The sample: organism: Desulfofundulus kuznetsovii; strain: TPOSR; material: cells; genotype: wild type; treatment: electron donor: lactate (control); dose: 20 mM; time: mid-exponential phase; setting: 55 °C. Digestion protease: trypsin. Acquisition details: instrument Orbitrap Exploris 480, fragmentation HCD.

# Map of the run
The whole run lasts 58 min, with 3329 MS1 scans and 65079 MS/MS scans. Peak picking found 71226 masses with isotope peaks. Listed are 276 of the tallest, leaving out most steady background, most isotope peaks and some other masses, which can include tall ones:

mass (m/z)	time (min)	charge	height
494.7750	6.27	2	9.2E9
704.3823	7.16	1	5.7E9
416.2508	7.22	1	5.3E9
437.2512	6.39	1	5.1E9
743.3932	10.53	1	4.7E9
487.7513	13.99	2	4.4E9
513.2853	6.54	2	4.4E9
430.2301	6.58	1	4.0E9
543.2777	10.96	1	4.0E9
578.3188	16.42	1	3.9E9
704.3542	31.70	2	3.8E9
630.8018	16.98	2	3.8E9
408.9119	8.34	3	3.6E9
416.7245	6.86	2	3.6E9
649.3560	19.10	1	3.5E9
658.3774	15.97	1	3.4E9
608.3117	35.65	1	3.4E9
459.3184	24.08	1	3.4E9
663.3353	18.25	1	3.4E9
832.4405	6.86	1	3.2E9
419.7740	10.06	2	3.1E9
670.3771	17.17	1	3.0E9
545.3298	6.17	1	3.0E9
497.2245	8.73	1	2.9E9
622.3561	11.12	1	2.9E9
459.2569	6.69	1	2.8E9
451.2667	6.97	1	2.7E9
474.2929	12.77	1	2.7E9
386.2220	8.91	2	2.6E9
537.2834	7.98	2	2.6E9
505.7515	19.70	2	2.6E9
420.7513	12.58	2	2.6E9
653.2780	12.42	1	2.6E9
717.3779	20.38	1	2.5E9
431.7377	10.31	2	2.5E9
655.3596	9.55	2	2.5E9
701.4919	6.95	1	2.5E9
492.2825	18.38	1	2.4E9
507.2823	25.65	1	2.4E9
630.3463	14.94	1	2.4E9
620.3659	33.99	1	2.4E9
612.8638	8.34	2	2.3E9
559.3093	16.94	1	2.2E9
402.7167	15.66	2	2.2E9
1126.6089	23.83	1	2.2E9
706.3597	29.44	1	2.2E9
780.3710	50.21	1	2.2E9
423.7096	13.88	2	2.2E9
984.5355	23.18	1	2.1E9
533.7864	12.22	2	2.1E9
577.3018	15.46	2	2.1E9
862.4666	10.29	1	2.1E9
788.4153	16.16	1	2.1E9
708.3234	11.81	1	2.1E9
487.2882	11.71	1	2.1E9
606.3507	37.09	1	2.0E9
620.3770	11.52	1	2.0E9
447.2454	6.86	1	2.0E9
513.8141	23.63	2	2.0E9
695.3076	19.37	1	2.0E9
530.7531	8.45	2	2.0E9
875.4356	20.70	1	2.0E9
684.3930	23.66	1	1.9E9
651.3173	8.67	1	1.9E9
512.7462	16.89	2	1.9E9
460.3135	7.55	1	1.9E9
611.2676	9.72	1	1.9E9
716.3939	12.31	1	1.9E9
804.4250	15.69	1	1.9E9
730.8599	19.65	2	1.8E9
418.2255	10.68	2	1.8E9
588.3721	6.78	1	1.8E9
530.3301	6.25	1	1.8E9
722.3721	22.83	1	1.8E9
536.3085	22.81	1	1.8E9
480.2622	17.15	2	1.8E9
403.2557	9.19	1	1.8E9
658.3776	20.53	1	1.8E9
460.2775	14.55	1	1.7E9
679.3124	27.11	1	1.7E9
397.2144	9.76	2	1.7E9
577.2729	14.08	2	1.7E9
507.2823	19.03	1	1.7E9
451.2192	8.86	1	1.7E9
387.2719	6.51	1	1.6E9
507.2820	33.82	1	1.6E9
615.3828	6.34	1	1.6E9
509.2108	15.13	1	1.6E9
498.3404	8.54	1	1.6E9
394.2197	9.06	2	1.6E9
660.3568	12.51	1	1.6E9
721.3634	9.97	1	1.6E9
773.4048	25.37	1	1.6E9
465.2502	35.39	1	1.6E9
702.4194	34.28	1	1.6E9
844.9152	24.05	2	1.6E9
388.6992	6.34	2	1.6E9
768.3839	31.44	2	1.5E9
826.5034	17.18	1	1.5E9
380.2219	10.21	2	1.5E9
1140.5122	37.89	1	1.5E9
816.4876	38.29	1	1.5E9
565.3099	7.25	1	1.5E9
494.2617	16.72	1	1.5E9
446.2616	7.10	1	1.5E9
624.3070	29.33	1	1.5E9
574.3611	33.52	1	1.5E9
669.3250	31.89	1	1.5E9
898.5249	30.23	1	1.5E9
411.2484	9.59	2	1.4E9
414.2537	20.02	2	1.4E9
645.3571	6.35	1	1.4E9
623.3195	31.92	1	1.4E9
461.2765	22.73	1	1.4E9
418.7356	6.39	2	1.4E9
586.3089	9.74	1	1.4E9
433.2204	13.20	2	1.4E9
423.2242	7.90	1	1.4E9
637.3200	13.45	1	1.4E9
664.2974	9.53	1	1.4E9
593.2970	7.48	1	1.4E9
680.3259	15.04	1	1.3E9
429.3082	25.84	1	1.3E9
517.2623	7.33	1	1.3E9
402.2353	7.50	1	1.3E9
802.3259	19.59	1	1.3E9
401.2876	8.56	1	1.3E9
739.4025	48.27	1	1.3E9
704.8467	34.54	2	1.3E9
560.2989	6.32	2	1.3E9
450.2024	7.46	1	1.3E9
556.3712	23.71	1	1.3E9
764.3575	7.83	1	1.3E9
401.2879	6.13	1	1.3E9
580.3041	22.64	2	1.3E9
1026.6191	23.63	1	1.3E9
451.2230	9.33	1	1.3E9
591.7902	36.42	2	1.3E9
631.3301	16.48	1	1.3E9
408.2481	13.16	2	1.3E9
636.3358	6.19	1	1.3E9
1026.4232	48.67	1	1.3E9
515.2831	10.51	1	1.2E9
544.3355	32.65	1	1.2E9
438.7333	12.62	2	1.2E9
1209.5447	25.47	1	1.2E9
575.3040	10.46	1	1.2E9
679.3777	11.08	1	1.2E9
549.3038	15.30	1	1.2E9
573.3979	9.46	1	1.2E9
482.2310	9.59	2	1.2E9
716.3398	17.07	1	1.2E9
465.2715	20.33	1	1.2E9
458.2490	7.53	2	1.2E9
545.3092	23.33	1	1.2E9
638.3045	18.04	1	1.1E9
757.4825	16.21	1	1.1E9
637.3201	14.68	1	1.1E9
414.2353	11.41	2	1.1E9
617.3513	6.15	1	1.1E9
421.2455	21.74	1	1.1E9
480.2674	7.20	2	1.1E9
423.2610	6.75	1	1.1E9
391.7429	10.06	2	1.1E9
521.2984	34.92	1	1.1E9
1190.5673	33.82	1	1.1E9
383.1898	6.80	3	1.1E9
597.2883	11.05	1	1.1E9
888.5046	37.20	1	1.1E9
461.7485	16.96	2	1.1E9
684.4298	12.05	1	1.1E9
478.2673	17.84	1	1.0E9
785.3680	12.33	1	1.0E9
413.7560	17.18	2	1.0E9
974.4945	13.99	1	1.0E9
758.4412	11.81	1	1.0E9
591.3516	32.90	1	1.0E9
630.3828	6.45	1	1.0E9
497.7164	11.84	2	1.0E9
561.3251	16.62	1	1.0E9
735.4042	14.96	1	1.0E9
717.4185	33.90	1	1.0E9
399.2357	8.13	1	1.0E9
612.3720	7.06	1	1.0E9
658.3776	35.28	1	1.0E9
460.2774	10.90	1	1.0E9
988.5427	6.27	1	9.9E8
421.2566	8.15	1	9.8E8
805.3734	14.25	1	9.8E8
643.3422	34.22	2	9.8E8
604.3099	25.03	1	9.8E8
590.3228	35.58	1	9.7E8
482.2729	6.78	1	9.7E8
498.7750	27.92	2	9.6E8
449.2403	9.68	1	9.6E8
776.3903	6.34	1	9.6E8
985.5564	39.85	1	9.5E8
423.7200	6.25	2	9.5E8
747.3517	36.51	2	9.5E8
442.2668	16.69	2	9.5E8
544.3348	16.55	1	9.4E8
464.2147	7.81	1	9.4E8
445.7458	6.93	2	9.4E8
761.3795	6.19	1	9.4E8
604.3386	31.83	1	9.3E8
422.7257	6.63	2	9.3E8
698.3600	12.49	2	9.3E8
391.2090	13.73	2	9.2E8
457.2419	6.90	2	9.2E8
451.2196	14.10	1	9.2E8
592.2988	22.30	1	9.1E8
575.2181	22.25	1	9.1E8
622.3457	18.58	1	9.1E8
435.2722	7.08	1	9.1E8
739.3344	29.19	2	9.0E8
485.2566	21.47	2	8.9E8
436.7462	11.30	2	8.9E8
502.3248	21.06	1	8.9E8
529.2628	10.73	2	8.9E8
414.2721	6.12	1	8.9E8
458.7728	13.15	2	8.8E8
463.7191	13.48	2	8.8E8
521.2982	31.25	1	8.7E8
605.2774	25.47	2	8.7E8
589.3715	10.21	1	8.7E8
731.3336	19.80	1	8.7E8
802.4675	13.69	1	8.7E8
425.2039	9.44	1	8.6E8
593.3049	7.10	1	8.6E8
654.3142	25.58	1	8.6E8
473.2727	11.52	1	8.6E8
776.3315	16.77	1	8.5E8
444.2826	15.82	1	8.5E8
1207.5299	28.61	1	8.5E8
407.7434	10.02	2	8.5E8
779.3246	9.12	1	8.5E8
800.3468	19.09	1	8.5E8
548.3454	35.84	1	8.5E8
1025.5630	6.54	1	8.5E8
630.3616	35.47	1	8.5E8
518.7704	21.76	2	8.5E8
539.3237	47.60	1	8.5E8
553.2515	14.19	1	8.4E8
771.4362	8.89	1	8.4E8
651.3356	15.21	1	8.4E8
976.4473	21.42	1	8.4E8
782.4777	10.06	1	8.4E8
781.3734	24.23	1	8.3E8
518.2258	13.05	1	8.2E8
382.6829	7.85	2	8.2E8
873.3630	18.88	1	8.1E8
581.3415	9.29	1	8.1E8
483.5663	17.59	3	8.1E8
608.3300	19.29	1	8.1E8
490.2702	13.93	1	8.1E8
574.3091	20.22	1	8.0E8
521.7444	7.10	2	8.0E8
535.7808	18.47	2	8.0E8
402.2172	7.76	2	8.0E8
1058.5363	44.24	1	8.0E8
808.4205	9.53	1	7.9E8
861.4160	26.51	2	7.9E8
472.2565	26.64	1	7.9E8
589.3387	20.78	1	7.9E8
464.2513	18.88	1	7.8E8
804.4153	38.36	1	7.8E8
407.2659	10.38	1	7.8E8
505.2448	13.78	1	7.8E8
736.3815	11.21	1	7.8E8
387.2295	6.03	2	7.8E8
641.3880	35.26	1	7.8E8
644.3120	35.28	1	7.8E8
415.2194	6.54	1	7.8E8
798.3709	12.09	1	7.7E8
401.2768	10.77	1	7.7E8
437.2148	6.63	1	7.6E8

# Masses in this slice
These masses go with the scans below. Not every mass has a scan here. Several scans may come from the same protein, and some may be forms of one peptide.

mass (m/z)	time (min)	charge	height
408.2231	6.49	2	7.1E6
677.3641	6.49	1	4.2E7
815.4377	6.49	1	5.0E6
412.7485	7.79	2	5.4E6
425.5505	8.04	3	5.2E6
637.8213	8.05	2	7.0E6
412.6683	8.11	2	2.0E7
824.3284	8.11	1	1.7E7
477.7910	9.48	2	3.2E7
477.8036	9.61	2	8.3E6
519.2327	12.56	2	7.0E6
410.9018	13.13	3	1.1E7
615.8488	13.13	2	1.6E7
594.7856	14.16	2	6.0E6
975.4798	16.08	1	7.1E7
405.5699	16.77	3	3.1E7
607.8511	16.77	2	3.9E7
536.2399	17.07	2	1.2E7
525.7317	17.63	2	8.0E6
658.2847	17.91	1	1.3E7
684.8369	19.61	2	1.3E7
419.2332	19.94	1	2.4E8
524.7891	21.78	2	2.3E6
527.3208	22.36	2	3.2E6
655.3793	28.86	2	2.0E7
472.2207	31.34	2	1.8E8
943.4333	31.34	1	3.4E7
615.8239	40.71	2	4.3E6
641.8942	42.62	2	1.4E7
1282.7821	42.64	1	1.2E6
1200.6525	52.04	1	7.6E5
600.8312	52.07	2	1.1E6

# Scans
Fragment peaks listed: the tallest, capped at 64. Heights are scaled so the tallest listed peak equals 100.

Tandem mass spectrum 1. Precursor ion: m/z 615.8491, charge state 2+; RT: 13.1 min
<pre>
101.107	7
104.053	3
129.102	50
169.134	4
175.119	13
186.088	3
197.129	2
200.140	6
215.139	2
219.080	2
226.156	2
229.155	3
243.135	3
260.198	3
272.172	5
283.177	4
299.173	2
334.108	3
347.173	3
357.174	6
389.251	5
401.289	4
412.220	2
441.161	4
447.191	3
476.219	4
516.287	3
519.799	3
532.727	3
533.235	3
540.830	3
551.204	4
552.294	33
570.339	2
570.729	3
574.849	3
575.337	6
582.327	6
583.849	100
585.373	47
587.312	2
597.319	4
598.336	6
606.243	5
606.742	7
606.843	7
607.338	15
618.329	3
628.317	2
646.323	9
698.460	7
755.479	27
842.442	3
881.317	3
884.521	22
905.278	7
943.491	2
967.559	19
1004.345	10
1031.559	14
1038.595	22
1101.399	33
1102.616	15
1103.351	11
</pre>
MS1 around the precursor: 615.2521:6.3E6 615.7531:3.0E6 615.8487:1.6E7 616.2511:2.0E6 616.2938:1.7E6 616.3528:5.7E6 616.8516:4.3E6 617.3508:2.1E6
Interpreted peaks: 175.119: y1+; 389.251: y3+; 585.373: y5+; 698.460: y6+; 755.479: y7+; 884.521: y8+; 1031.559: y9+; 516.287: y9++; 200.140: b2+; 347.173: b3+; 476.219: b4+; 533.235: b5+; 646.323: b6+; 842.442: b8+; 943.491: b9+; 967.559: y9-CH4SO+; 1038.595: y10-CH4SO+; 283.177: b3-CH4SO+; 412.220: b4-CH4SO+; 582.327: b6-CH4SO+; 628.317: b6-H2O+; 101.107: a1+; 618.329: a6+; 583.849: parent-CH4SO++; 606.843: parent-H2O++; 607.338: parent-NH3++; 334.108: internal M(+15.99)EG; 447.191: internal M(+15.99)EGL; 104.053: M immonium
Putative IDs: {"KAM(+15.99)EGLPVTIR": "99%"}
Protein: Pyruvate, phosphate dikinase (SAMN02745219_00017, A0A1M6A5N3, Desulfofundulus thermosubterraneus)

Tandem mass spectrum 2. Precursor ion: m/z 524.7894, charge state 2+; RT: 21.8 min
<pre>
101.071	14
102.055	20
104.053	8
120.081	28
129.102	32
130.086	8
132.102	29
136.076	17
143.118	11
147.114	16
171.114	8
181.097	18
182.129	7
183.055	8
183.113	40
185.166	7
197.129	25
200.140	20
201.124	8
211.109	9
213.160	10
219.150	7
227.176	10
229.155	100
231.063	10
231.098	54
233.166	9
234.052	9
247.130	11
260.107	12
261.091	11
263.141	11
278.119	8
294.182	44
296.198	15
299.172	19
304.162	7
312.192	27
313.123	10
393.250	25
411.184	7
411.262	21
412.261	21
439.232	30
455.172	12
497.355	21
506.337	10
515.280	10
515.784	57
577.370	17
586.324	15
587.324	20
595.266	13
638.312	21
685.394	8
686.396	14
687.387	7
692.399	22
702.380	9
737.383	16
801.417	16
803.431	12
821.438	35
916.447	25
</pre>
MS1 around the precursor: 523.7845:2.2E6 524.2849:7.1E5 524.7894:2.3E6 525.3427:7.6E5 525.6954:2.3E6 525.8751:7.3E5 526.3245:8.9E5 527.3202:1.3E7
Interpreted peaks: 147.114: y1+; 294.182: y2+; 393.250: y3+; 506.337: y4+; 577.370: y5+; 692.399: y6+; 821.438: y7+; 129.102: y1-H2O+; 130.086: y1-NH3+; 803.431: y7-H2O+; 211.109: b2-NH3+; 455.172: b4-NH3+; 638.312: b6-H2O+; 737.383: b7-H2O+; 101.071: a1+; 200.140: a2+; 515.784: parent-H2O++; 102.055: E immonium; 120.081: F immonium
Putative IDs: {"QVEDALVFK": "99%"}
Protein: Deoxyribonuclease-4 (SAMN02745219_03045, A0A1M6L4C7, Desulfofundulus thermosubterraneus)

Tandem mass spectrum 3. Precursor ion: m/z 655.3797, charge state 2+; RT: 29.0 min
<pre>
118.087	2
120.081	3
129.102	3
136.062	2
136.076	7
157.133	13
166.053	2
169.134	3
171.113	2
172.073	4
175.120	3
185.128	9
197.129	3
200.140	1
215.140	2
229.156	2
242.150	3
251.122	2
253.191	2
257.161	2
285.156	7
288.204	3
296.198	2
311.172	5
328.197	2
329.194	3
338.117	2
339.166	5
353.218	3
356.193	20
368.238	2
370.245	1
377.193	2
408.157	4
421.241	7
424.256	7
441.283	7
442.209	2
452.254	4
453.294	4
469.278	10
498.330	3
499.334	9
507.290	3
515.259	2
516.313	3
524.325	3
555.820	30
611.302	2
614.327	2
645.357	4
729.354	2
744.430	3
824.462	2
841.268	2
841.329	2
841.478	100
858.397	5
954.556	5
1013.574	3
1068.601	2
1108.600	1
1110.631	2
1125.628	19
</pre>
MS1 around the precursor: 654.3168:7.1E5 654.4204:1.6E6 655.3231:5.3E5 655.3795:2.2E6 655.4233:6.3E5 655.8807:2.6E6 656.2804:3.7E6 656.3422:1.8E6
Interpreted peaks: 175.120: y1+; 288.204: y2+; 516.313: y4+; 645.357: y5+; 744.430: y6+; 841.478: y7+; 421.241: y7++; 954.556: y8+; 1068.601: y9+; 1125.628: y10+; 185.128: b2+; 242.150: b3+; 356.193: b4+; 469.278: b5+; 824.462: y7-NH3+; 1108.600: y10-NH3+; 339.166: b4-NH3+; 452.254: b5-NH3+; 157.133: a2+; 328.197: a4+; 441.283: a5+; 169.134: internal PV-CO; 171.113: internal IG; 172.073: internal GN; 197.129: internal PV; 285.156: internal IGN; 424.256: internal NIPV
Putative IDs: {"AIGNIPVEVELR": "99%"}
Protein: Large ribosomal subunit protein bL25 (rplY, A0A1M6CVA3, Desulfofundulus thermosubterraneus)

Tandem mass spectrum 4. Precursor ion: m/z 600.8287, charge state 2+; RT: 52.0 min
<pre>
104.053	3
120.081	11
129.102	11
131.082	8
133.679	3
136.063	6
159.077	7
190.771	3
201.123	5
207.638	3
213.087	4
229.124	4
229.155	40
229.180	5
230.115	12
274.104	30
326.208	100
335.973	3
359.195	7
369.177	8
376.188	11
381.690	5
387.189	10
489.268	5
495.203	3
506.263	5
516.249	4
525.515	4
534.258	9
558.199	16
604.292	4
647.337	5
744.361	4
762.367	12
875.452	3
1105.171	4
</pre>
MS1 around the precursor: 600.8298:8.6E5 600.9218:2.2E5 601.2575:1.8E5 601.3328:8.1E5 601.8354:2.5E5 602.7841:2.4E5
Interpreted peaks: 229.155: y2+; 326.208: y3+; 159.077: b2+; 274.104: b3+; 387.189: b4+; 534.258: b5+; 647.337: b6+; 762.367: b7+; 875.452: b8+; 369.177: b4-H2O+; 516.249: b5-H2O+; 744.361: b7-H2O+; 131.082: a2+; 359.195: a4+; 506.263: a5+; 376.188: internal DLF; 489.268: internal DLFI; 120.081: F immonium
Putative IDs: {"SADLFIDLPPL": "99%"}
Protein: Ferrous iron transport protein B (SAMN02745219_02510, A0A1M6J5A2, Desulfofundulus thermosubterraneus)

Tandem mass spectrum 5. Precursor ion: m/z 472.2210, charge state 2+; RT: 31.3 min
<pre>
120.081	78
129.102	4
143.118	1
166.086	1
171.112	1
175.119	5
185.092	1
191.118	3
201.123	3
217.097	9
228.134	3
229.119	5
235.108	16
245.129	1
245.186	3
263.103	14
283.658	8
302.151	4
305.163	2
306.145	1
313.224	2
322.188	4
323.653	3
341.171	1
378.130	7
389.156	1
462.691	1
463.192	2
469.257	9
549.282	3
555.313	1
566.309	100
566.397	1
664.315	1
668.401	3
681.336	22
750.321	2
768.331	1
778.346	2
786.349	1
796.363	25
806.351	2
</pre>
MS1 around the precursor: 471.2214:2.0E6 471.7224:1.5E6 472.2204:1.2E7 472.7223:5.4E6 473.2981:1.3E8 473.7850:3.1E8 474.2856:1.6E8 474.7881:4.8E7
Interpreted peaks: 175.119: y1+; 322.188: y2+; 469.257: y3+; 566.309: y4+; 283.658: y4++; 681.336: y5+; 341.171: y5++; 796.363: y6+; 263.103: b2+; 378.130: b3+; 305.163: y2-NH3+; 549.282: y4-NH3+; 664.315: y5-NH3+; 778.346: y6-H2O+; 235.108: a2+; 245.129: internal PF; 120.081: F immonium
Putative IDs: {"FDDPFFR": "99%"}
Protein: Do/DeqQ family serine protease (SAMN02745219_03434, A0A1M6MHR5, Desulfofundulus thermosubterraneus)

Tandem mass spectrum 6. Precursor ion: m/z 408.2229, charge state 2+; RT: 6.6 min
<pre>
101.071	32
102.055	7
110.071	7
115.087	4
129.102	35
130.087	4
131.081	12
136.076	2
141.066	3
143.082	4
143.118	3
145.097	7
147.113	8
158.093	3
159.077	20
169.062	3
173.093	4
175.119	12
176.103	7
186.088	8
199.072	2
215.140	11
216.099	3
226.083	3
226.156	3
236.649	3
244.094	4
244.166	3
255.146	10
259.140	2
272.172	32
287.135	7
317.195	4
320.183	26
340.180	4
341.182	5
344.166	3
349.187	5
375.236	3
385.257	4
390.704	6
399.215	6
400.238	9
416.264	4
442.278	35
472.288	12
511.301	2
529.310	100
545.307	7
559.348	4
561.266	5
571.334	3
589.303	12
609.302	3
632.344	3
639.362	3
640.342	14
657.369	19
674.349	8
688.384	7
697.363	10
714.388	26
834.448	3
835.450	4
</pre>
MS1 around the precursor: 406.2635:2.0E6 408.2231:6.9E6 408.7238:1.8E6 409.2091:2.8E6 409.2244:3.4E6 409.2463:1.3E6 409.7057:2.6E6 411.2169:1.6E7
Interpreted peaks: 175.119: y1+; 272.172: y2+; 385.257: y3+; 442.278: y4+; 529.310: y5+; 657.369: y6+; 714.388: y7+; 159.077: b2+; 287.135: b3+; 158.093: y1-NH3+; 255.146: y2-NH3+; 511.301: y5-H2O+; 639.362: y6-H2O+; 640.342: y6-NH3+; 320.183: y6-H2O++; 697.363: y7-NH3+; 349.187: y7-NH3++; 141.066: b2-H2O+; 131.081: a2+; 259.140: a3+; 399.215: parent-H2O++; 186.088: internal GQ; 216.099: internal QS; 101.071: Q immonium
Putative IDs: {"TGQSGLPR": "99%"}
Protein: Transcriptional regulator containing PAS, AAA-type ATPase, and DNA-binding Fis domains (SAMN02745219_03001, A0A1M6KYL2, Desulfofundulus thermosubterraneus)

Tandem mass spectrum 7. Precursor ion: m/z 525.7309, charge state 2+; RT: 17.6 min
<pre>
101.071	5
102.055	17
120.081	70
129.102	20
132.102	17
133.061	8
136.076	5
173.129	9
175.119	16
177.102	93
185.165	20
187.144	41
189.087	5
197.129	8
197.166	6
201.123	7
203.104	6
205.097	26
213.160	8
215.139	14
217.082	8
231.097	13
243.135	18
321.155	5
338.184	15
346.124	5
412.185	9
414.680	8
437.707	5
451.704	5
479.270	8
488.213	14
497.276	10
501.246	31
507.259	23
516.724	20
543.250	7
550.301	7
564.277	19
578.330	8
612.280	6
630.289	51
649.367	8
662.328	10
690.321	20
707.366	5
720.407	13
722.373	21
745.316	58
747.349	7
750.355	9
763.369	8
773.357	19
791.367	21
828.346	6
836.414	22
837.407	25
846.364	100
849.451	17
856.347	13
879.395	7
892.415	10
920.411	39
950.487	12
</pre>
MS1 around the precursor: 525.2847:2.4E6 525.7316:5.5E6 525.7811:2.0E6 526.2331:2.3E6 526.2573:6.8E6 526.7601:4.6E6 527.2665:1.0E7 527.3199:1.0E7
Interpreted peaks: 175.119: y1+; 338.184: y2+; 501.246: y3+; 630.289: y4+; 745.316: y5+; 846.364: y6+; 205.097: b2+; 321.155: y2-NH3+; 612.280: y4-H2O+; 828.346: y6-H2O+; 414.680: y6-H2O++; 488.213: y7-H2O++; 177.102: a2+; 516.724: parent-H2O++; 189.087: internal TD-CO; 217.082: internal TD; 346.124: internal TDE; 102.055: E immonium; 120.081: F immonium; 136.076: Y immonium
Putative IDs: {"GFTDEYYR": "99%"}
Protein: Pyruvate formate lyase activating enzyme (SAMN02745219_01823, A0A1M6GT87, Desulfofundulus thermosubterraneus)

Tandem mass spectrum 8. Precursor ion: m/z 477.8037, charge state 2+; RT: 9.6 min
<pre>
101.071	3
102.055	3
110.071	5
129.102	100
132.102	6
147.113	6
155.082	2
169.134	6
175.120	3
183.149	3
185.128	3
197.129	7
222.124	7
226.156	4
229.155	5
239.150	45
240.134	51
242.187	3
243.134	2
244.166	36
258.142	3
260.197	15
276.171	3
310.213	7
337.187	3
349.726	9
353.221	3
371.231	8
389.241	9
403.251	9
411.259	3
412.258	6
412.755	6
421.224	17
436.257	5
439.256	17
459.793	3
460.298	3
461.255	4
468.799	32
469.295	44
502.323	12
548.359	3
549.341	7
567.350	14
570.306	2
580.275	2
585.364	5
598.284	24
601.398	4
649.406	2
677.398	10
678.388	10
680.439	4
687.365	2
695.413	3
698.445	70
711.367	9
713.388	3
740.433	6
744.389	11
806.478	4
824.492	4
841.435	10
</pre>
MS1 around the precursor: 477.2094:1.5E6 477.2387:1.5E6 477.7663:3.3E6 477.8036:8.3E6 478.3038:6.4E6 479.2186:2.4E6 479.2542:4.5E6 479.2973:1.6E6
Interpreted peaks: 132.102: y1+; 260.197: y2+; 389.241: y3+; 502.323: y4+; 601.398: y5+; 698.445: y6+; 349.726: y6++; 695.413: b6+; 412.258: b7++; 242.187: y2-H2O+; 371.231: y3-H2O+; 680.439: y6-H2O+; 239.150: b2-H2O+; 240.134: b2-NH3+; 337.187: b3-NH3+; 436.257: b4-NH3+; 548.359: b5-H2O+; 549.341: b5-NH3+; 677.398: b6-H2O+; 678.388: b6-NH3+; 806.478: b7-NH3+; 403.251: b7-H2O++; 101.071: a1+; 468.799: parent-H2O++; 469.295: parent-NH3++; 169.134: internal PV-CO; 197.129: internal PV; 226.156: internal KP; 243.134: internal LE; 310.213: internal PVL; 439.256: internal PVLE; 567.350: internal PVLEK; 102.055: E immonium
Putative IDs: {"QKPVLEKI": "50%", "QKPVLEKL": "50%"}
These differ only by I and L, which have the same mass.
Protein: CRISPR-associated protein Csh1 (SAMN02745219_01441, A0A1M6FEZ0, Desulfofundulus thermosubterraneus)

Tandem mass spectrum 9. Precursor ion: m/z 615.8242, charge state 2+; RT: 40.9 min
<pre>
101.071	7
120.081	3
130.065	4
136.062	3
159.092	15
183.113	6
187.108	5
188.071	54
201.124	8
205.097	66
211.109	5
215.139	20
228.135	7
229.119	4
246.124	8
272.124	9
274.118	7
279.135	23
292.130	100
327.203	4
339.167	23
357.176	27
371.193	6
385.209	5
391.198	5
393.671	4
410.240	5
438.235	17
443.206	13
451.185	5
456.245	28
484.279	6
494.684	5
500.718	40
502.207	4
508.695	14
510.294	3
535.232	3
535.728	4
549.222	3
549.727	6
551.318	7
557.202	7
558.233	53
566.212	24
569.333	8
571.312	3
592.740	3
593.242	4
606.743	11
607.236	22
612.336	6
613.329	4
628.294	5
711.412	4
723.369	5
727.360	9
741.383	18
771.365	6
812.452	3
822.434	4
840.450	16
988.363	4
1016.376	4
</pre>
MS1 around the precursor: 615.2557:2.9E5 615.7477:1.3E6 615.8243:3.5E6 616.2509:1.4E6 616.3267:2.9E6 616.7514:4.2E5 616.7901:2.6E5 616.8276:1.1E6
Interpreted peaks: 205.097: y1+; 292.130: y2+; 391.198: y3+; 229.119: b2+; 357.176: b3+; 456.245: b4+; 569.333: b5+; 741.383: b7+; 840.450: b8+; 274.118: y2-H2O+; 211.109: b2-H2O+; 339.167: b3-H2O+; 438.235: b4-H2O+; 551.318: b5-H2O+; 723.369: b7-H2O+; 822.434: b8-H2O+; 201.124: a2+; 812.452: a8+; 187.108: internal VS; 228.135: internal VQ; 272.124: internal DGV; 327.203: internal VQV; 371.193: internal DGVV; 385.209: internal VIDG; 101.071: Q immonium; 159.092: W immonium
Putative IDs: {"EVQVIDGVVSW": "99%"}
Protein: Uncharacterized protein (SAMN02745219_03479, A0A1M6MMI4, Desulfofundulus thermosubterraneus)

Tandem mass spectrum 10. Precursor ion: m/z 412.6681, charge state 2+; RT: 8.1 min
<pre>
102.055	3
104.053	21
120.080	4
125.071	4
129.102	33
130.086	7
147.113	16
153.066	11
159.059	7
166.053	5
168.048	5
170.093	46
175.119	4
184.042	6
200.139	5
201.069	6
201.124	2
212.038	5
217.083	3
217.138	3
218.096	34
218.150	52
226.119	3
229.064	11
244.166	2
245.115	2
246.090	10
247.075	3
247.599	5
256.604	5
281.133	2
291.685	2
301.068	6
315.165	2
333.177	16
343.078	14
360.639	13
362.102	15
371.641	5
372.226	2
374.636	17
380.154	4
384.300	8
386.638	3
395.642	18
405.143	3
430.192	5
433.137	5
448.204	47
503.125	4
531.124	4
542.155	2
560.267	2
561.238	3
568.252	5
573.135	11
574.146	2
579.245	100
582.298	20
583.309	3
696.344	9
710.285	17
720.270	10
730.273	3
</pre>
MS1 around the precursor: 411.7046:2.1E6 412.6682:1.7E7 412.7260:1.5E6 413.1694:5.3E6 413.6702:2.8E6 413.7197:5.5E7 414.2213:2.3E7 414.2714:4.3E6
Interpreted peaks: 147.113: y1+; 218.150: y2+; 333.177: y3+; 448.204: y4+; 579.245: y5+; 710.285: y6+; 246.090: b2+; 129.102: y1-H2O+; 130.086: y1-NH3+; 200.139: y2-H2O+; 201.124: y2-NH3+; 315.165: y3-H2O+; 430.192: y4-H2O+; 561.238: y5-H2O+; 229.064: b2-NH3+; 218.096: a2+; 247.075: internal MD; 362.102: internal MDD; 433.137: internal MDDA; 104.053: M immonium
Putative IDs: {"NMMDDAK": "99%"}
Protein: Ferrous iron transport protein B (SAMN02745219_02510, A0A1M6J5A2, Desulfofundulus thermosubterraneus)

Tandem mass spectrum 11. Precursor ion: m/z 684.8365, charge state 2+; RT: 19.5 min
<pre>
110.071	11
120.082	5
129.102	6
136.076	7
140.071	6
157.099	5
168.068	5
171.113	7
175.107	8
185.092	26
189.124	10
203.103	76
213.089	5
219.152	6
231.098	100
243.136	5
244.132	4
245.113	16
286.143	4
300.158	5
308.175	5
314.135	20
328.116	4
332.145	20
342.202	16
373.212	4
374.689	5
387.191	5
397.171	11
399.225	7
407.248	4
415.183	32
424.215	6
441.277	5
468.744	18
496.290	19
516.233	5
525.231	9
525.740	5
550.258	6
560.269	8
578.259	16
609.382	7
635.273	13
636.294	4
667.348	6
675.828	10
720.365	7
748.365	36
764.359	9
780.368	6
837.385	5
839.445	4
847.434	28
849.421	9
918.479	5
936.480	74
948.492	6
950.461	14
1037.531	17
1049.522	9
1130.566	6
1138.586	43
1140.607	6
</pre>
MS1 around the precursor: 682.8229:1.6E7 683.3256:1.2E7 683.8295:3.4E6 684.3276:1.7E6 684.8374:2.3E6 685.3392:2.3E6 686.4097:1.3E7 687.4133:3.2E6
Interpreted peaks: 189.124: y2+; 496.290: y5+; 609.382: y6+; 936.480: y9+; 468.744: y9++; 1037.531: y10+; 1138.586: y11+; 231.098: b2+; 332.145: b3+; 171.113: y2-H2O+; 918.479: y9-H2O+; 213.089: b2-H2O+; 314.135: b3-H2O+; 415.183: b4-H2O+; 525.231: b10-H2O++; 203.103: a2+; 675.828: parent-H2O++; 300.158: internal TTP; 308.175: internal IHG; 328.116: internal PDD; 578.259: internal PDDIH; 110.071: H immonium
Putative IDs: {"TETTPDDIHGIVA": "99%"}
Protein: Pyruvate, phosphate dikinase (SAMN02745219_00017, A0A1M6A5N3, Desulfofundulus thermosubterraneus)

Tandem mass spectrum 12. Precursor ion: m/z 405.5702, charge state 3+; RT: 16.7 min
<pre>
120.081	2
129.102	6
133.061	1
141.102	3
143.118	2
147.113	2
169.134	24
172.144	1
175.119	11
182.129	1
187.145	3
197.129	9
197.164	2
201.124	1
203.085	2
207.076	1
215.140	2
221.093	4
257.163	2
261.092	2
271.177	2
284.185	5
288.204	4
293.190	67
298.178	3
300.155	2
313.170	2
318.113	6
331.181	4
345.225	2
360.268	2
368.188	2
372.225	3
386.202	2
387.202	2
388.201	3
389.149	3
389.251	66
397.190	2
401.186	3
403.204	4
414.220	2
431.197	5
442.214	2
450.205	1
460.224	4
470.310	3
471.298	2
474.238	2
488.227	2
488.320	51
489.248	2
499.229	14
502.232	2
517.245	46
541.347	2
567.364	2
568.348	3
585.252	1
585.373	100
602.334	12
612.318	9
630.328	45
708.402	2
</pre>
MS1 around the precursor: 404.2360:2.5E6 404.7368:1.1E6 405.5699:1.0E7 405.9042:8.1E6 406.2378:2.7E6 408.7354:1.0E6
Against scan 1, this peptide measures about 15.99 Da lighter. Shared peaks include that scan's y1+, y3+ and y5+. Moved by the same mass: that scan's b3+ to 331.181, b4+ to 460.224, b5+ to 517.245, b6+ to 630.328.
Interpreted peaks: 175.119: y1+; 288.204: y2+; 389.251: y3+; 488.320: y4+; 585.373: y5+; 293.190: y5++; 331.181: b3+; 460.224: b4+; 517.245: b5+; 630.328: b6+; 271.177: y2-NH3+; 372.225: y3-NH3+; 470.310: y4-H2O+; 471.298: y4-NH3+; 567.364: y5-H2O+; 568.348: y5-NH3+; 284.185: y5-H2O++; 182.129: b2-H2O+; 313.170: b3-H2O+; 442.214: b4-H2O+; 499.229: b5-H2O+; 612.318: b6-H2O+; 172.144: a2+; 489.248: a5+; 602.334: a6+; 169.134: internal PV-CO; 187.145: internal TI-CO; 197.129: internal PV; 201.124: internal VT; 203.085: internal AM; 215.140: internal TI; 261.092: internal ME; 298.178: internal PVT; 300.155: internal EGL; 318.113: internal MEG; 389.149: internal AMEG; 431.197: internal MEGL
Putative IDs: {"KAMEGLPVTIR": "99%"}
Protein: Pyruvate, phosphate dikinase (SAMN02745219_00017, A0A1M6A5N3, Desulfofundulus thermosubterraneus)

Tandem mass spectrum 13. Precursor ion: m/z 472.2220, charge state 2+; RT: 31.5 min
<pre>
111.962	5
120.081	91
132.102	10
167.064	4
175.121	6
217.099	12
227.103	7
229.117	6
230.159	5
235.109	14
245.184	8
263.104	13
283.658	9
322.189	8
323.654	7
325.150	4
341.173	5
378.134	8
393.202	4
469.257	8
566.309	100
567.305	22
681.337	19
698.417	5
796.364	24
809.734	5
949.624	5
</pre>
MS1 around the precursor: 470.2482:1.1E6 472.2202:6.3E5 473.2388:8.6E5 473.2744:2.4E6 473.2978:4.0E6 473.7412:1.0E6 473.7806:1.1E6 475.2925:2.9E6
The same precursor as scan 5 and at about the same time. Shared peaks include that scan's y1+, y2+, y3+, y4+, y4++, y5+, y5++ and y6+.
Interpreted peaks: 175.121: y1+; 322.189: y2+; 469.257: y3+; 566.309: y4+; 283.658: y4++; 681.337: y5+; 341.173: y5++; 796.364: y6+; 263.104: b2+; 378.134: b3+; 235.109: a2+; 120.081: F immonium
Putative IDs: {"FDDPFFR": "99%"}
Protein: Do/DeqQ family serine protease (SAMN02745219_03434, A0A1M6MHR5, Desulfofundulus thermosubterraneus)

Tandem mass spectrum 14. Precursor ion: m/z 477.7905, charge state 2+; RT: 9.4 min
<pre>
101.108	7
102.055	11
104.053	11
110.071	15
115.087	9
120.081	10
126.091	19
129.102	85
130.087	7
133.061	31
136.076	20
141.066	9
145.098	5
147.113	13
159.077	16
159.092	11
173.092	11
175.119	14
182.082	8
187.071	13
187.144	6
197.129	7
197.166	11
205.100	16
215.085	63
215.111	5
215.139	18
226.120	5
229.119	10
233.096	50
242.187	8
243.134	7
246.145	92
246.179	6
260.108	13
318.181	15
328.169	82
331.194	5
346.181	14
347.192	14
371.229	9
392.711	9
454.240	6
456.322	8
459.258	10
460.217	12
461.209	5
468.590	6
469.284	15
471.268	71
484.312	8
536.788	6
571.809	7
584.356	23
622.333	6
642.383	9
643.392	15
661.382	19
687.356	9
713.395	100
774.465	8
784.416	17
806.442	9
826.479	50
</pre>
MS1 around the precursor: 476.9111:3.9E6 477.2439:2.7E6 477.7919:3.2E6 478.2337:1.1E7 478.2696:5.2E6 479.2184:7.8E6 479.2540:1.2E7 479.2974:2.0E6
Interpreted peaks: 175.119: y1+; 471.268: y5+; 584.356: y6+; 713.395: y7+; 826.479: y8+; 242.187: b2+; 371.229: b3+; 484.312: b4+; 454.240: y5-NH3+; 101.108: a1+; 456.322: a4+; 226.120: internal PAG; 102.055: E immonium
Putative IDs: {"KIEIPAGAR": "99%"}
Protein: Ferrous iron transport protein B (SAMN02745219_02510, A0A1M6J5A2, Desulfofundulus thermosubterraneus)

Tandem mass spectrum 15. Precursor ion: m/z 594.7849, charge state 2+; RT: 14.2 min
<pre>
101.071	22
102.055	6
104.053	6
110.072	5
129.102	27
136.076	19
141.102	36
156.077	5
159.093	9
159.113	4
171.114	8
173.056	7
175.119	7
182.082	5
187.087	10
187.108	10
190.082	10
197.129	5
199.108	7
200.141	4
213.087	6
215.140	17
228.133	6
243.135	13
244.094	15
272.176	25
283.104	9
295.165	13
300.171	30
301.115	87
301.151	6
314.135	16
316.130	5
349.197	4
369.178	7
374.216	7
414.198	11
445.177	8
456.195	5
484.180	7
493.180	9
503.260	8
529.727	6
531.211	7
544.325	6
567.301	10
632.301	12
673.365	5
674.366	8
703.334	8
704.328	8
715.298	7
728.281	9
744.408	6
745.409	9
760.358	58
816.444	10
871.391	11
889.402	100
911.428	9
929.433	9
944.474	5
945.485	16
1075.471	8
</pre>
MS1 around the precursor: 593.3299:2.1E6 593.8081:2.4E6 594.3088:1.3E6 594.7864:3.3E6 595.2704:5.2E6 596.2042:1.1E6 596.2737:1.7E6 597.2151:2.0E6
Interpreted peaks: 175.119: y1+; 374.216: y4+; 503.260: y5+; 632.301: y6+; 703.334: y7+; 760.358: y8+; 889.402: y9+; 1075.471: y10+; 300.171: b2+; 871.391: y9-H2O+; 529.727: y10-NH3++; 272.176: a2+; 102.055: E immonium; 159.093: W immonium
Putative IDs: {"LWEGAEEAGAR": "99%"}
Protein: 3'-5' exoribonuclease (SAMN02745218_01633, A0A1M4ZL02, Desulfofundulus australicus)

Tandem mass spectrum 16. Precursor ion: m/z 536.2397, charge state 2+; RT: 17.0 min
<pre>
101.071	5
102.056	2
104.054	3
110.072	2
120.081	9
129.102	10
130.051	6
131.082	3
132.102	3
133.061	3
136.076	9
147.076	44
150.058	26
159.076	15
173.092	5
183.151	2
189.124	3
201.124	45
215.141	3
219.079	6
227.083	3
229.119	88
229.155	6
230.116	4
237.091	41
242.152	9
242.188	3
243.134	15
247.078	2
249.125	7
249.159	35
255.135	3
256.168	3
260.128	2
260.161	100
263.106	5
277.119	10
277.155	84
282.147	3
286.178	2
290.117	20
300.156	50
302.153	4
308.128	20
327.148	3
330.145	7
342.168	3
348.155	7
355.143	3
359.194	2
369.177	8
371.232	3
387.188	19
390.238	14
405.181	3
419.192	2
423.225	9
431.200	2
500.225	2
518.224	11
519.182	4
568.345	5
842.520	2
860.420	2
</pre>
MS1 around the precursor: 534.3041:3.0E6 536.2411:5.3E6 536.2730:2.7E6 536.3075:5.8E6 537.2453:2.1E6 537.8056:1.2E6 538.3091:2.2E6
Interpreted peaks: no ion series assigned
Putative IDs: none found

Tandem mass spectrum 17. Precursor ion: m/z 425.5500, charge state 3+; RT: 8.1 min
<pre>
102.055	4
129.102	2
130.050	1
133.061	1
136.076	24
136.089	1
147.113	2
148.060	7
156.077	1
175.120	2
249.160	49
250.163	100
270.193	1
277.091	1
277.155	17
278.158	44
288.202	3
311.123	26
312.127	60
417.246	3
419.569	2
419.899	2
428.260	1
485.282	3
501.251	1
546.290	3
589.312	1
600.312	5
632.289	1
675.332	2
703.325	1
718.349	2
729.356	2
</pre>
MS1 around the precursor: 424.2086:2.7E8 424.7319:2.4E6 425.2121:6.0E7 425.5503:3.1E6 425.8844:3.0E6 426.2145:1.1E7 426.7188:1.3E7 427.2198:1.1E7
Interpreted peaks: 175.120: y1+; 288.202: y2+; 417.246: y3+; 546.290: y4+; 675.332: y5+; 270.193: b2+; 428.260: b4+; 485.282: b5+; 600.312: b6+; 729.356: b7+; 102.055: E immonium
Putative IDs: {"RLTGGDEEELR": "90%"}
Protein: Pyruvate, phosphate dikinase (SAMN02745219_00017, A0A1M6A5N3, Desulfofundulus thermosubterraneus)

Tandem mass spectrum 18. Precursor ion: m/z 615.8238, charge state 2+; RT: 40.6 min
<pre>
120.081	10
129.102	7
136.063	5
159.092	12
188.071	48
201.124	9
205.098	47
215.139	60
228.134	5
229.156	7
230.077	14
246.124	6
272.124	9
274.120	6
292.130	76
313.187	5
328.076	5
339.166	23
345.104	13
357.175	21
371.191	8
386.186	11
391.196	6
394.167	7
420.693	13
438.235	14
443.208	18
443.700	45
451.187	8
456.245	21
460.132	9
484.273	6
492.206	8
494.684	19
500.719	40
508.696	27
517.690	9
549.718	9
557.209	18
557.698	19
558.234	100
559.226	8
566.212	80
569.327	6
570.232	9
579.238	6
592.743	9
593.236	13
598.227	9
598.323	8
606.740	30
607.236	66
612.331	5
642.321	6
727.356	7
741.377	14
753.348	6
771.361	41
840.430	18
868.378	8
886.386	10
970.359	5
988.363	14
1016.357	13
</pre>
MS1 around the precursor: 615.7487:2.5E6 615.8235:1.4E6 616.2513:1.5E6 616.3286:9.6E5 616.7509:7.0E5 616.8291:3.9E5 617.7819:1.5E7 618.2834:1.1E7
Same precursor as scan 9 and at about the same time. Shared peaks include that scan's b3+, b4+, b5+, b7+, y1+, y2+ and y3+.
Interpreted peaks: 205.098: y1+; 292.130: y2+; 391.196: y3+; 357.175: b3+; 456.245: b4+; 569.327: b5+; 741.377: b7+; 274.120: y2-H2O+; 339.166: b3-H2O+; 438.235: b4-H2O+; 201.124: a2+; 272.124: internal DGV; 371.191: internal DGVV; 159.092: W immonium
Putative IDs: {"EVQVIDGVVSW": "99%"}
Protein: Uncharacterized protein (SAMN02745219_03479, A0A1M6MMI4, Desulfofundulus thermosubterraneus)

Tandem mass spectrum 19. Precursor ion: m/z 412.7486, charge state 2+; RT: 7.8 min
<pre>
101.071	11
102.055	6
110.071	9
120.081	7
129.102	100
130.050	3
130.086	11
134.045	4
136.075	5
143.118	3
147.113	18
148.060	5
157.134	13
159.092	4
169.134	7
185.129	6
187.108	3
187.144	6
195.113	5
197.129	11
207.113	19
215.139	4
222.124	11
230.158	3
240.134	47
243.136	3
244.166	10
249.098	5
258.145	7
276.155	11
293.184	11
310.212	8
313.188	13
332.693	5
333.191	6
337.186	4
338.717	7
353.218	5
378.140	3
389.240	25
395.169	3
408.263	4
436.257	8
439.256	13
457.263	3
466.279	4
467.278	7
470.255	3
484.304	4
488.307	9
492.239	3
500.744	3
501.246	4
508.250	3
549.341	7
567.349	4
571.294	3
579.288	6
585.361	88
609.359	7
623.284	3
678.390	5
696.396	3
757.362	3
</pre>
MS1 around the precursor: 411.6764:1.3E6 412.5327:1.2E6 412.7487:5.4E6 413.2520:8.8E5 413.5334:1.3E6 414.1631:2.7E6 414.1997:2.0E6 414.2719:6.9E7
Interpreted peaks: 147.113: y1+; 276.155: y2+; 389.240: y3+; 488.307: y4+; 585.361: y5+; 293.184: y5++; 240.134: b2+; 337.186: b3+; 436.257: b4+; 549.341: b5+; 678.390: b6+; 129.102: y1-H2O+; 130.086: y1-NH3+; 258.145: y2-H2O+; 567.349: y5-H2O+; 222.124: b2-H2O+; 408.263: a4+; 169.134: internal PV-CO; 197.129: internal PV; 215.139: internal LE-CO; 243.136: internal LE; 310.212: internal PVL; 439.256: internal PVLE; 101.071: Q immonium; 102.055: E immonium
Putative IDs: {"(-17.03)-QKPVLEK": "98%"}
Protein: CRISPR-associated protein Csh1 (SAMN02745219_01441, A0A1M6FEZ0, Desulfofundulus thermosubterraneus)

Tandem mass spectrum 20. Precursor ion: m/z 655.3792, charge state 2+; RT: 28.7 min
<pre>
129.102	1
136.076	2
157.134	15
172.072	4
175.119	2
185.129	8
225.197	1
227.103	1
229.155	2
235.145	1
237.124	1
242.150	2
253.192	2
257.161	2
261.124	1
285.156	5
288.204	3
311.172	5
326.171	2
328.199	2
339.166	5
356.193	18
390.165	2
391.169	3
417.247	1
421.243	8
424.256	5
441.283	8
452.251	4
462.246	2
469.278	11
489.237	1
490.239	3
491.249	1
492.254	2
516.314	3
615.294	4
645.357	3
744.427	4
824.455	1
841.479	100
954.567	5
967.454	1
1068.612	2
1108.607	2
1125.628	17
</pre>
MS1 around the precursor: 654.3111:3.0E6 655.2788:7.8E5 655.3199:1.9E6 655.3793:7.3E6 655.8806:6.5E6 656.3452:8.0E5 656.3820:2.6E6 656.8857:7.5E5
Same precursor as scan 3 and at about the same time. The peaks in common include scan 3's y4+, y5+, y6+, y7+, y7++, y8+, y9+ and y10+.
Interpreted peaks: 175.119: y1+; 288.204: y2+; 417.247: y3+; 516.314: y4+; 645.357: y5+; 744.427: y6+; 841.479: y7+; 421.243: y7++; 954.567: y8+; 1068.612: y9+; 1125.628: y10+; 185.129: b2+; 242.150: b3+; 356.193: b4+; 469.278: b5+; 824.455: y7-NH3+; 1108.607: y10-NH3+; 339.166: b4-NH3+; 452.251: b5-NH3+; 157.134: a2+; 328.199: a4+; 441.283: a5+; 172.072: internal GN; 285.156: internal IGN; 326.171: internal PVE; 424.256: internal NIPV
Putative IDs: {"AIGNIPVEVELR": "99%"}
Protein: Large ribosomal subunit protein bL25 (rplY, A0A1M6CVA3, Desulfofundulus thermosubterraneus)

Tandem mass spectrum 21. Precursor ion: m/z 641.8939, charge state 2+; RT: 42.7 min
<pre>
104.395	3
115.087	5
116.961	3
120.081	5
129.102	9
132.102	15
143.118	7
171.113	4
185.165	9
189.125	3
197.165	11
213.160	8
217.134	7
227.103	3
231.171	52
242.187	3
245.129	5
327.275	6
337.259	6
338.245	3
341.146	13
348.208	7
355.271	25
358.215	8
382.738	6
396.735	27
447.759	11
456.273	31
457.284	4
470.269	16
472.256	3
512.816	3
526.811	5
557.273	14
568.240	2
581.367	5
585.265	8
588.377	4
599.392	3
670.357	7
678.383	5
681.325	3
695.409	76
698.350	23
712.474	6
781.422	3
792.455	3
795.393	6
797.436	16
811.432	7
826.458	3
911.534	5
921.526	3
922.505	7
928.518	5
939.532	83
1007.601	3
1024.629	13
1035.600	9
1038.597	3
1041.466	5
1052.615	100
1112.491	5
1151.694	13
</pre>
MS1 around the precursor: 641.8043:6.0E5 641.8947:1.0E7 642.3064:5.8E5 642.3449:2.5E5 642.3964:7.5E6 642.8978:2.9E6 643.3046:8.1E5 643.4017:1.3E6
Interpreted peaks: 132.102: y1+; 231.171: y2+; 588.377: y5+; 928.518: y8+; 242.187: b2+; 355.271: b3+; 581.367: b5+; 695.409: b6+; 348.208: b6++; 792.455: b7+; 396.735: b7++; 939.532: b8+; 470.269: b8++; 1052.615: b9+; 526.811: b9++; 1151.694: b10+; 213.160: y2-H2O+; 337.259: b3-H2O+; 338.245: b3-NH3+; 678.383: b6-NH3+; 921.526: b8-H2O+; 922.505: b8-NH3+; 327.275: a3+; 911.534: a8+; 217.134: internal PF-CO; 227.103: internal PE; 245.129: internal PF; 341.146: internal PEN; 358.215: internal PFI; 457.284: internal PFIV; 472.256: internal NPFI; 585.265: internal PENPF; 698.350: internal PENPFI; 120.081: F immonium
Putative IDs: {"KILPENPFIVL": "99%"}
Protein: Pyruvate, phosphate dikinase (SAMN02745219_00017, A0A1M6A5N3, Desulfofundulus thermosubterraneus)

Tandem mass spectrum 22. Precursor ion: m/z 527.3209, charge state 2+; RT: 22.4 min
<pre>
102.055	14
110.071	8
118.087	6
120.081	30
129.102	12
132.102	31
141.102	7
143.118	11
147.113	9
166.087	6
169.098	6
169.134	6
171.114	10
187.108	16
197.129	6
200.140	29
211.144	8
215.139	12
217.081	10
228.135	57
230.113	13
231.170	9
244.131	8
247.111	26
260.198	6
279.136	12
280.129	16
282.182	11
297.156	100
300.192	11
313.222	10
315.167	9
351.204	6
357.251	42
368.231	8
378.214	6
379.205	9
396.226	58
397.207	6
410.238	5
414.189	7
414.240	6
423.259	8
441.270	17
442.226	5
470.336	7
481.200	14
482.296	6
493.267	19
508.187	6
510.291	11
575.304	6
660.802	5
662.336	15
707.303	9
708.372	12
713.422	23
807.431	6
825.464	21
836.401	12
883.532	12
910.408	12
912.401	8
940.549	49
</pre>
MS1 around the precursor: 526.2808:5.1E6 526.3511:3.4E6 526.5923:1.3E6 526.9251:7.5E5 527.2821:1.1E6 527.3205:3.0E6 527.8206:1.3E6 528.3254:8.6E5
Interpreted peaks: 147.113: y1+; 260.198: y2+; 357.251: y3+; 470.336: y4+; 300.192: y5++; 713.422: y6+; 883.532: y8+; 940.549: y9+; 171.114: b2+; 228.135: b3+; 129.102: y1-H2O+; 143.118: a2+; 200.140: a3+; 102.055: E immonium
Putative IDs: {"IGGINEIPLK": "99%"}
Protein: Transcriptional regulator containing PAS, AAA-type ATPase, and DNA-binding Fis domains (SAMN02745218_00150, A0A1M4SKE7, Desulfofundulus australicus)

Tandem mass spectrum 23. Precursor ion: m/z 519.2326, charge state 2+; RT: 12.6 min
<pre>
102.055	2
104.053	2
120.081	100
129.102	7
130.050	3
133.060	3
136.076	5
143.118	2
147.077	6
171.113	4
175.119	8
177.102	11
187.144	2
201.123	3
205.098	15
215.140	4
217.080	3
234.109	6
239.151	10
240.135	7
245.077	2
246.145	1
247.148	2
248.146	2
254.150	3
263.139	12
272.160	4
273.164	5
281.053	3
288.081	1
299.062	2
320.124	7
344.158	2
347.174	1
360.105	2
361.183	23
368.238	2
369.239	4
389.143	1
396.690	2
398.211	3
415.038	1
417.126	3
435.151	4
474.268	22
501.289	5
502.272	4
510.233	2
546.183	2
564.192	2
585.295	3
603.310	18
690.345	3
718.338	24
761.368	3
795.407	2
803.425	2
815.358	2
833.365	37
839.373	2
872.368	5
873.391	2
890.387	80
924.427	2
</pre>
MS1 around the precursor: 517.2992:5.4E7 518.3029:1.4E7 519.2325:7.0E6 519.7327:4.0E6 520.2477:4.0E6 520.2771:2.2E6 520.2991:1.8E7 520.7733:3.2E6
Interpreted peaks: 175.119: y1+; 361.183: y3+; 474.268: y4+; 603.310: y5+; 718.338: y6+; 833.365: y7+; 890.387: y8+; 205.098: b2+; 320.124: b3+; 435.151: b4+; 564.192: b5+; 344.158: y3-NH3+; 585.295: y5-H2O+; 815.358: y7-H2O+; 872.368: y8-H2O+; 546.183: b5-H2O+; 177.102: a2+; 143.118: internal IG-CO; 171.113: internal IG; 245.077: internal DE; 288.081: internal GDD; 360.105: internal DDE; 417.126: internal GDDE; 102.055: E immonium; 120.081: F immonium
Putative IDs: {"FGDDEIGER": "99%"}
Protein: Putative pyruvate formate lyase activating enzyme (SAMN02745219_02347, A0A1M6IJB3, Desulfofundulus thermosubterraneus)

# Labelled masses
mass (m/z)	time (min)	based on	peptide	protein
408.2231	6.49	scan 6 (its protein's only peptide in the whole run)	TGQSGLPR	Transcriptional regulator containing PAS, AAA-type ATPase, and DNA-binding Fis domains (A0A1M6KYL2) (rests on one peptide)
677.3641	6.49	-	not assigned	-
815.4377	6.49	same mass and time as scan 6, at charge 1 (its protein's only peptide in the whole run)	TGQSGLPR	Transcriptional regulator containing PAS, AAA-type ATPase, and DNA-binding Fis domains (A0A1M6KYL2) (rests on one peptide)
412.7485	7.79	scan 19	(-17.03)-QKPVLEK	CRISPR-associated protein Csh1 (A0A1M6FEZ0)
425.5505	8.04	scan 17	RLTGGDEEELR	Pyruvate, phosphate dikinase (A0A1M6A5N3)
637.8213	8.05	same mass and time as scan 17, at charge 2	RLTGGDEEELR	Pyruvate, phosphate dikinase (A0A1M6A5N3)
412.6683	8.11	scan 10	NMMDDAK	Ferrous iron transport protein B (A0A1M6J5A2)
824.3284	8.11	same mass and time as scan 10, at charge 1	NMMDDAK	Ferrous iron transport protein B (A0A1M6J5A2)
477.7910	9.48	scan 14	KIEIPAGAR	Ferrous iron transport protein B (A0A1M6J5A2)
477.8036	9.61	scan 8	QKPVLEKI (I or L uncertain)	CRISPR-associated protein Csh1 (A0A1M6FEZ0)
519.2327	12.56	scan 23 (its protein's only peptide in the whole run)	FGDDEIGER	Putative pyruvate formate lyase activating enzyme (A0A1M6IJB3) (rests on one peptide)
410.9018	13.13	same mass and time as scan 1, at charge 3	KAM(+15.99)EGLPVTIR	Pyruvate, phosphate dikinase (A0A1M6A5N3)
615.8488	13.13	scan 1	KAM(+15.99)EGLPVTIR	Pyruvate, phosphate dikinase (A0A1M6A5N3)
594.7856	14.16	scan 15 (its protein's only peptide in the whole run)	LWEGAEEAGAR	3'-5' exoribonuclease (A0A1M4ZL02) (rests on one peptide)
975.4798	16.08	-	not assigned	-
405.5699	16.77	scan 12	KAMEGLPVTIR	Pyruvate, phosphate dikinase (A0A1M6A5N3)
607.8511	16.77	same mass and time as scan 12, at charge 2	KAMEGLPVTIR	Pyruvate, phosphate dikinase (A0A1M6A5N3)
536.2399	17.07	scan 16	not assigned	-
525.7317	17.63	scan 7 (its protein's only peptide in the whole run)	GFTDEYYR	Pyruvate formate lyase activating enzyme (A0A1M6GT87) (rests on one peptide)
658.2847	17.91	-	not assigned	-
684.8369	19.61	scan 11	TETTPDDIHGIVA	Pyruvate, phosphate dikinase (A0A1M6A5N3)
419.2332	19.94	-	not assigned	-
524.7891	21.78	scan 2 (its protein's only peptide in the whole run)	QVEDALVFK	Deoxyribonuclease-4 (A0A1M6L4C7) (rests on one peptide)
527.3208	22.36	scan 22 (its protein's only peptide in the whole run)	IGGINEIPLK	Transcriptional regulator containing PAS, AAA-type ATPase, and DNA-binding Fis domains (A0A1M4SKE7) (rests on one peptide)
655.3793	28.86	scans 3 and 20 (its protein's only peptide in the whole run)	AIGNIPVEVELR	rplY (rests on one peptide)
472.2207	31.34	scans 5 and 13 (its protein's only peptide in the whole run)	FDDPFFR	Do/DeqQ family serine protease (A0A1M6MHR5) (rests on one peptide)
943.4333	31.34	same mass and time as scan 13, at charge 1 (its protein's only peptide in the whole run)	FDDPFFR	Do/DeqQ family serine protease (A0A1M6MHR5) (rests on one peptide)
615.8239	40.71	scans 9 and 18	EVQVIDGVVSW	Uncharacterized protein (A0A1M6MMI4)
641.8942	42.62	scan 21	KILPENPFIVL	Pyruvate, phosphate dikinase (A0A1M6A5N3)
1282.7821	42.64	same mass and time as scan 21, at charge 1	KILPENPFIVL	Pyruvate, phosphate dikinase (A0A1M6A5N3)
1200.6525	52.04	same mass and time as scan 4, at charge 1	SADLFIDLPPL	Ferrous iron transport protein B (A0A1M6J5A2)
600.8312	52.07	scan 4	SADLFIDLPPL	Ferrous iron transport protein B (A0A1M6J5A2)

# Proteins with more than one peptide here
- Scans 1, 11, 12, 17 and 21: 4 peptides of Pyruvate, phosphate dikinase (SAMN02745219_00017, A0A1M6A5N3, Desulfofundulus thermosubterraneus). These scans cover residues 427-439, 605-615, 639-649 and 799-809 of its 880 residues.
- Scans 4, 10 and 14: 3 peptides of Ferrous iron transport protein B (SAMN02745219_02510, A0A1M6J5A2, Desulfofundulus thermosubterraneus). These scans cover residues 10-18, 124-130 and 461-471 of its 658 residues.
- Scans 8 and 19: 2 peptides of CRISPR-associated protein Csh1 (SAMN02745219_01441, A0A1M6FEZ0, Desulfofundulus thermosubterraneus). These scans cover residues 568-575 of its 663 residues.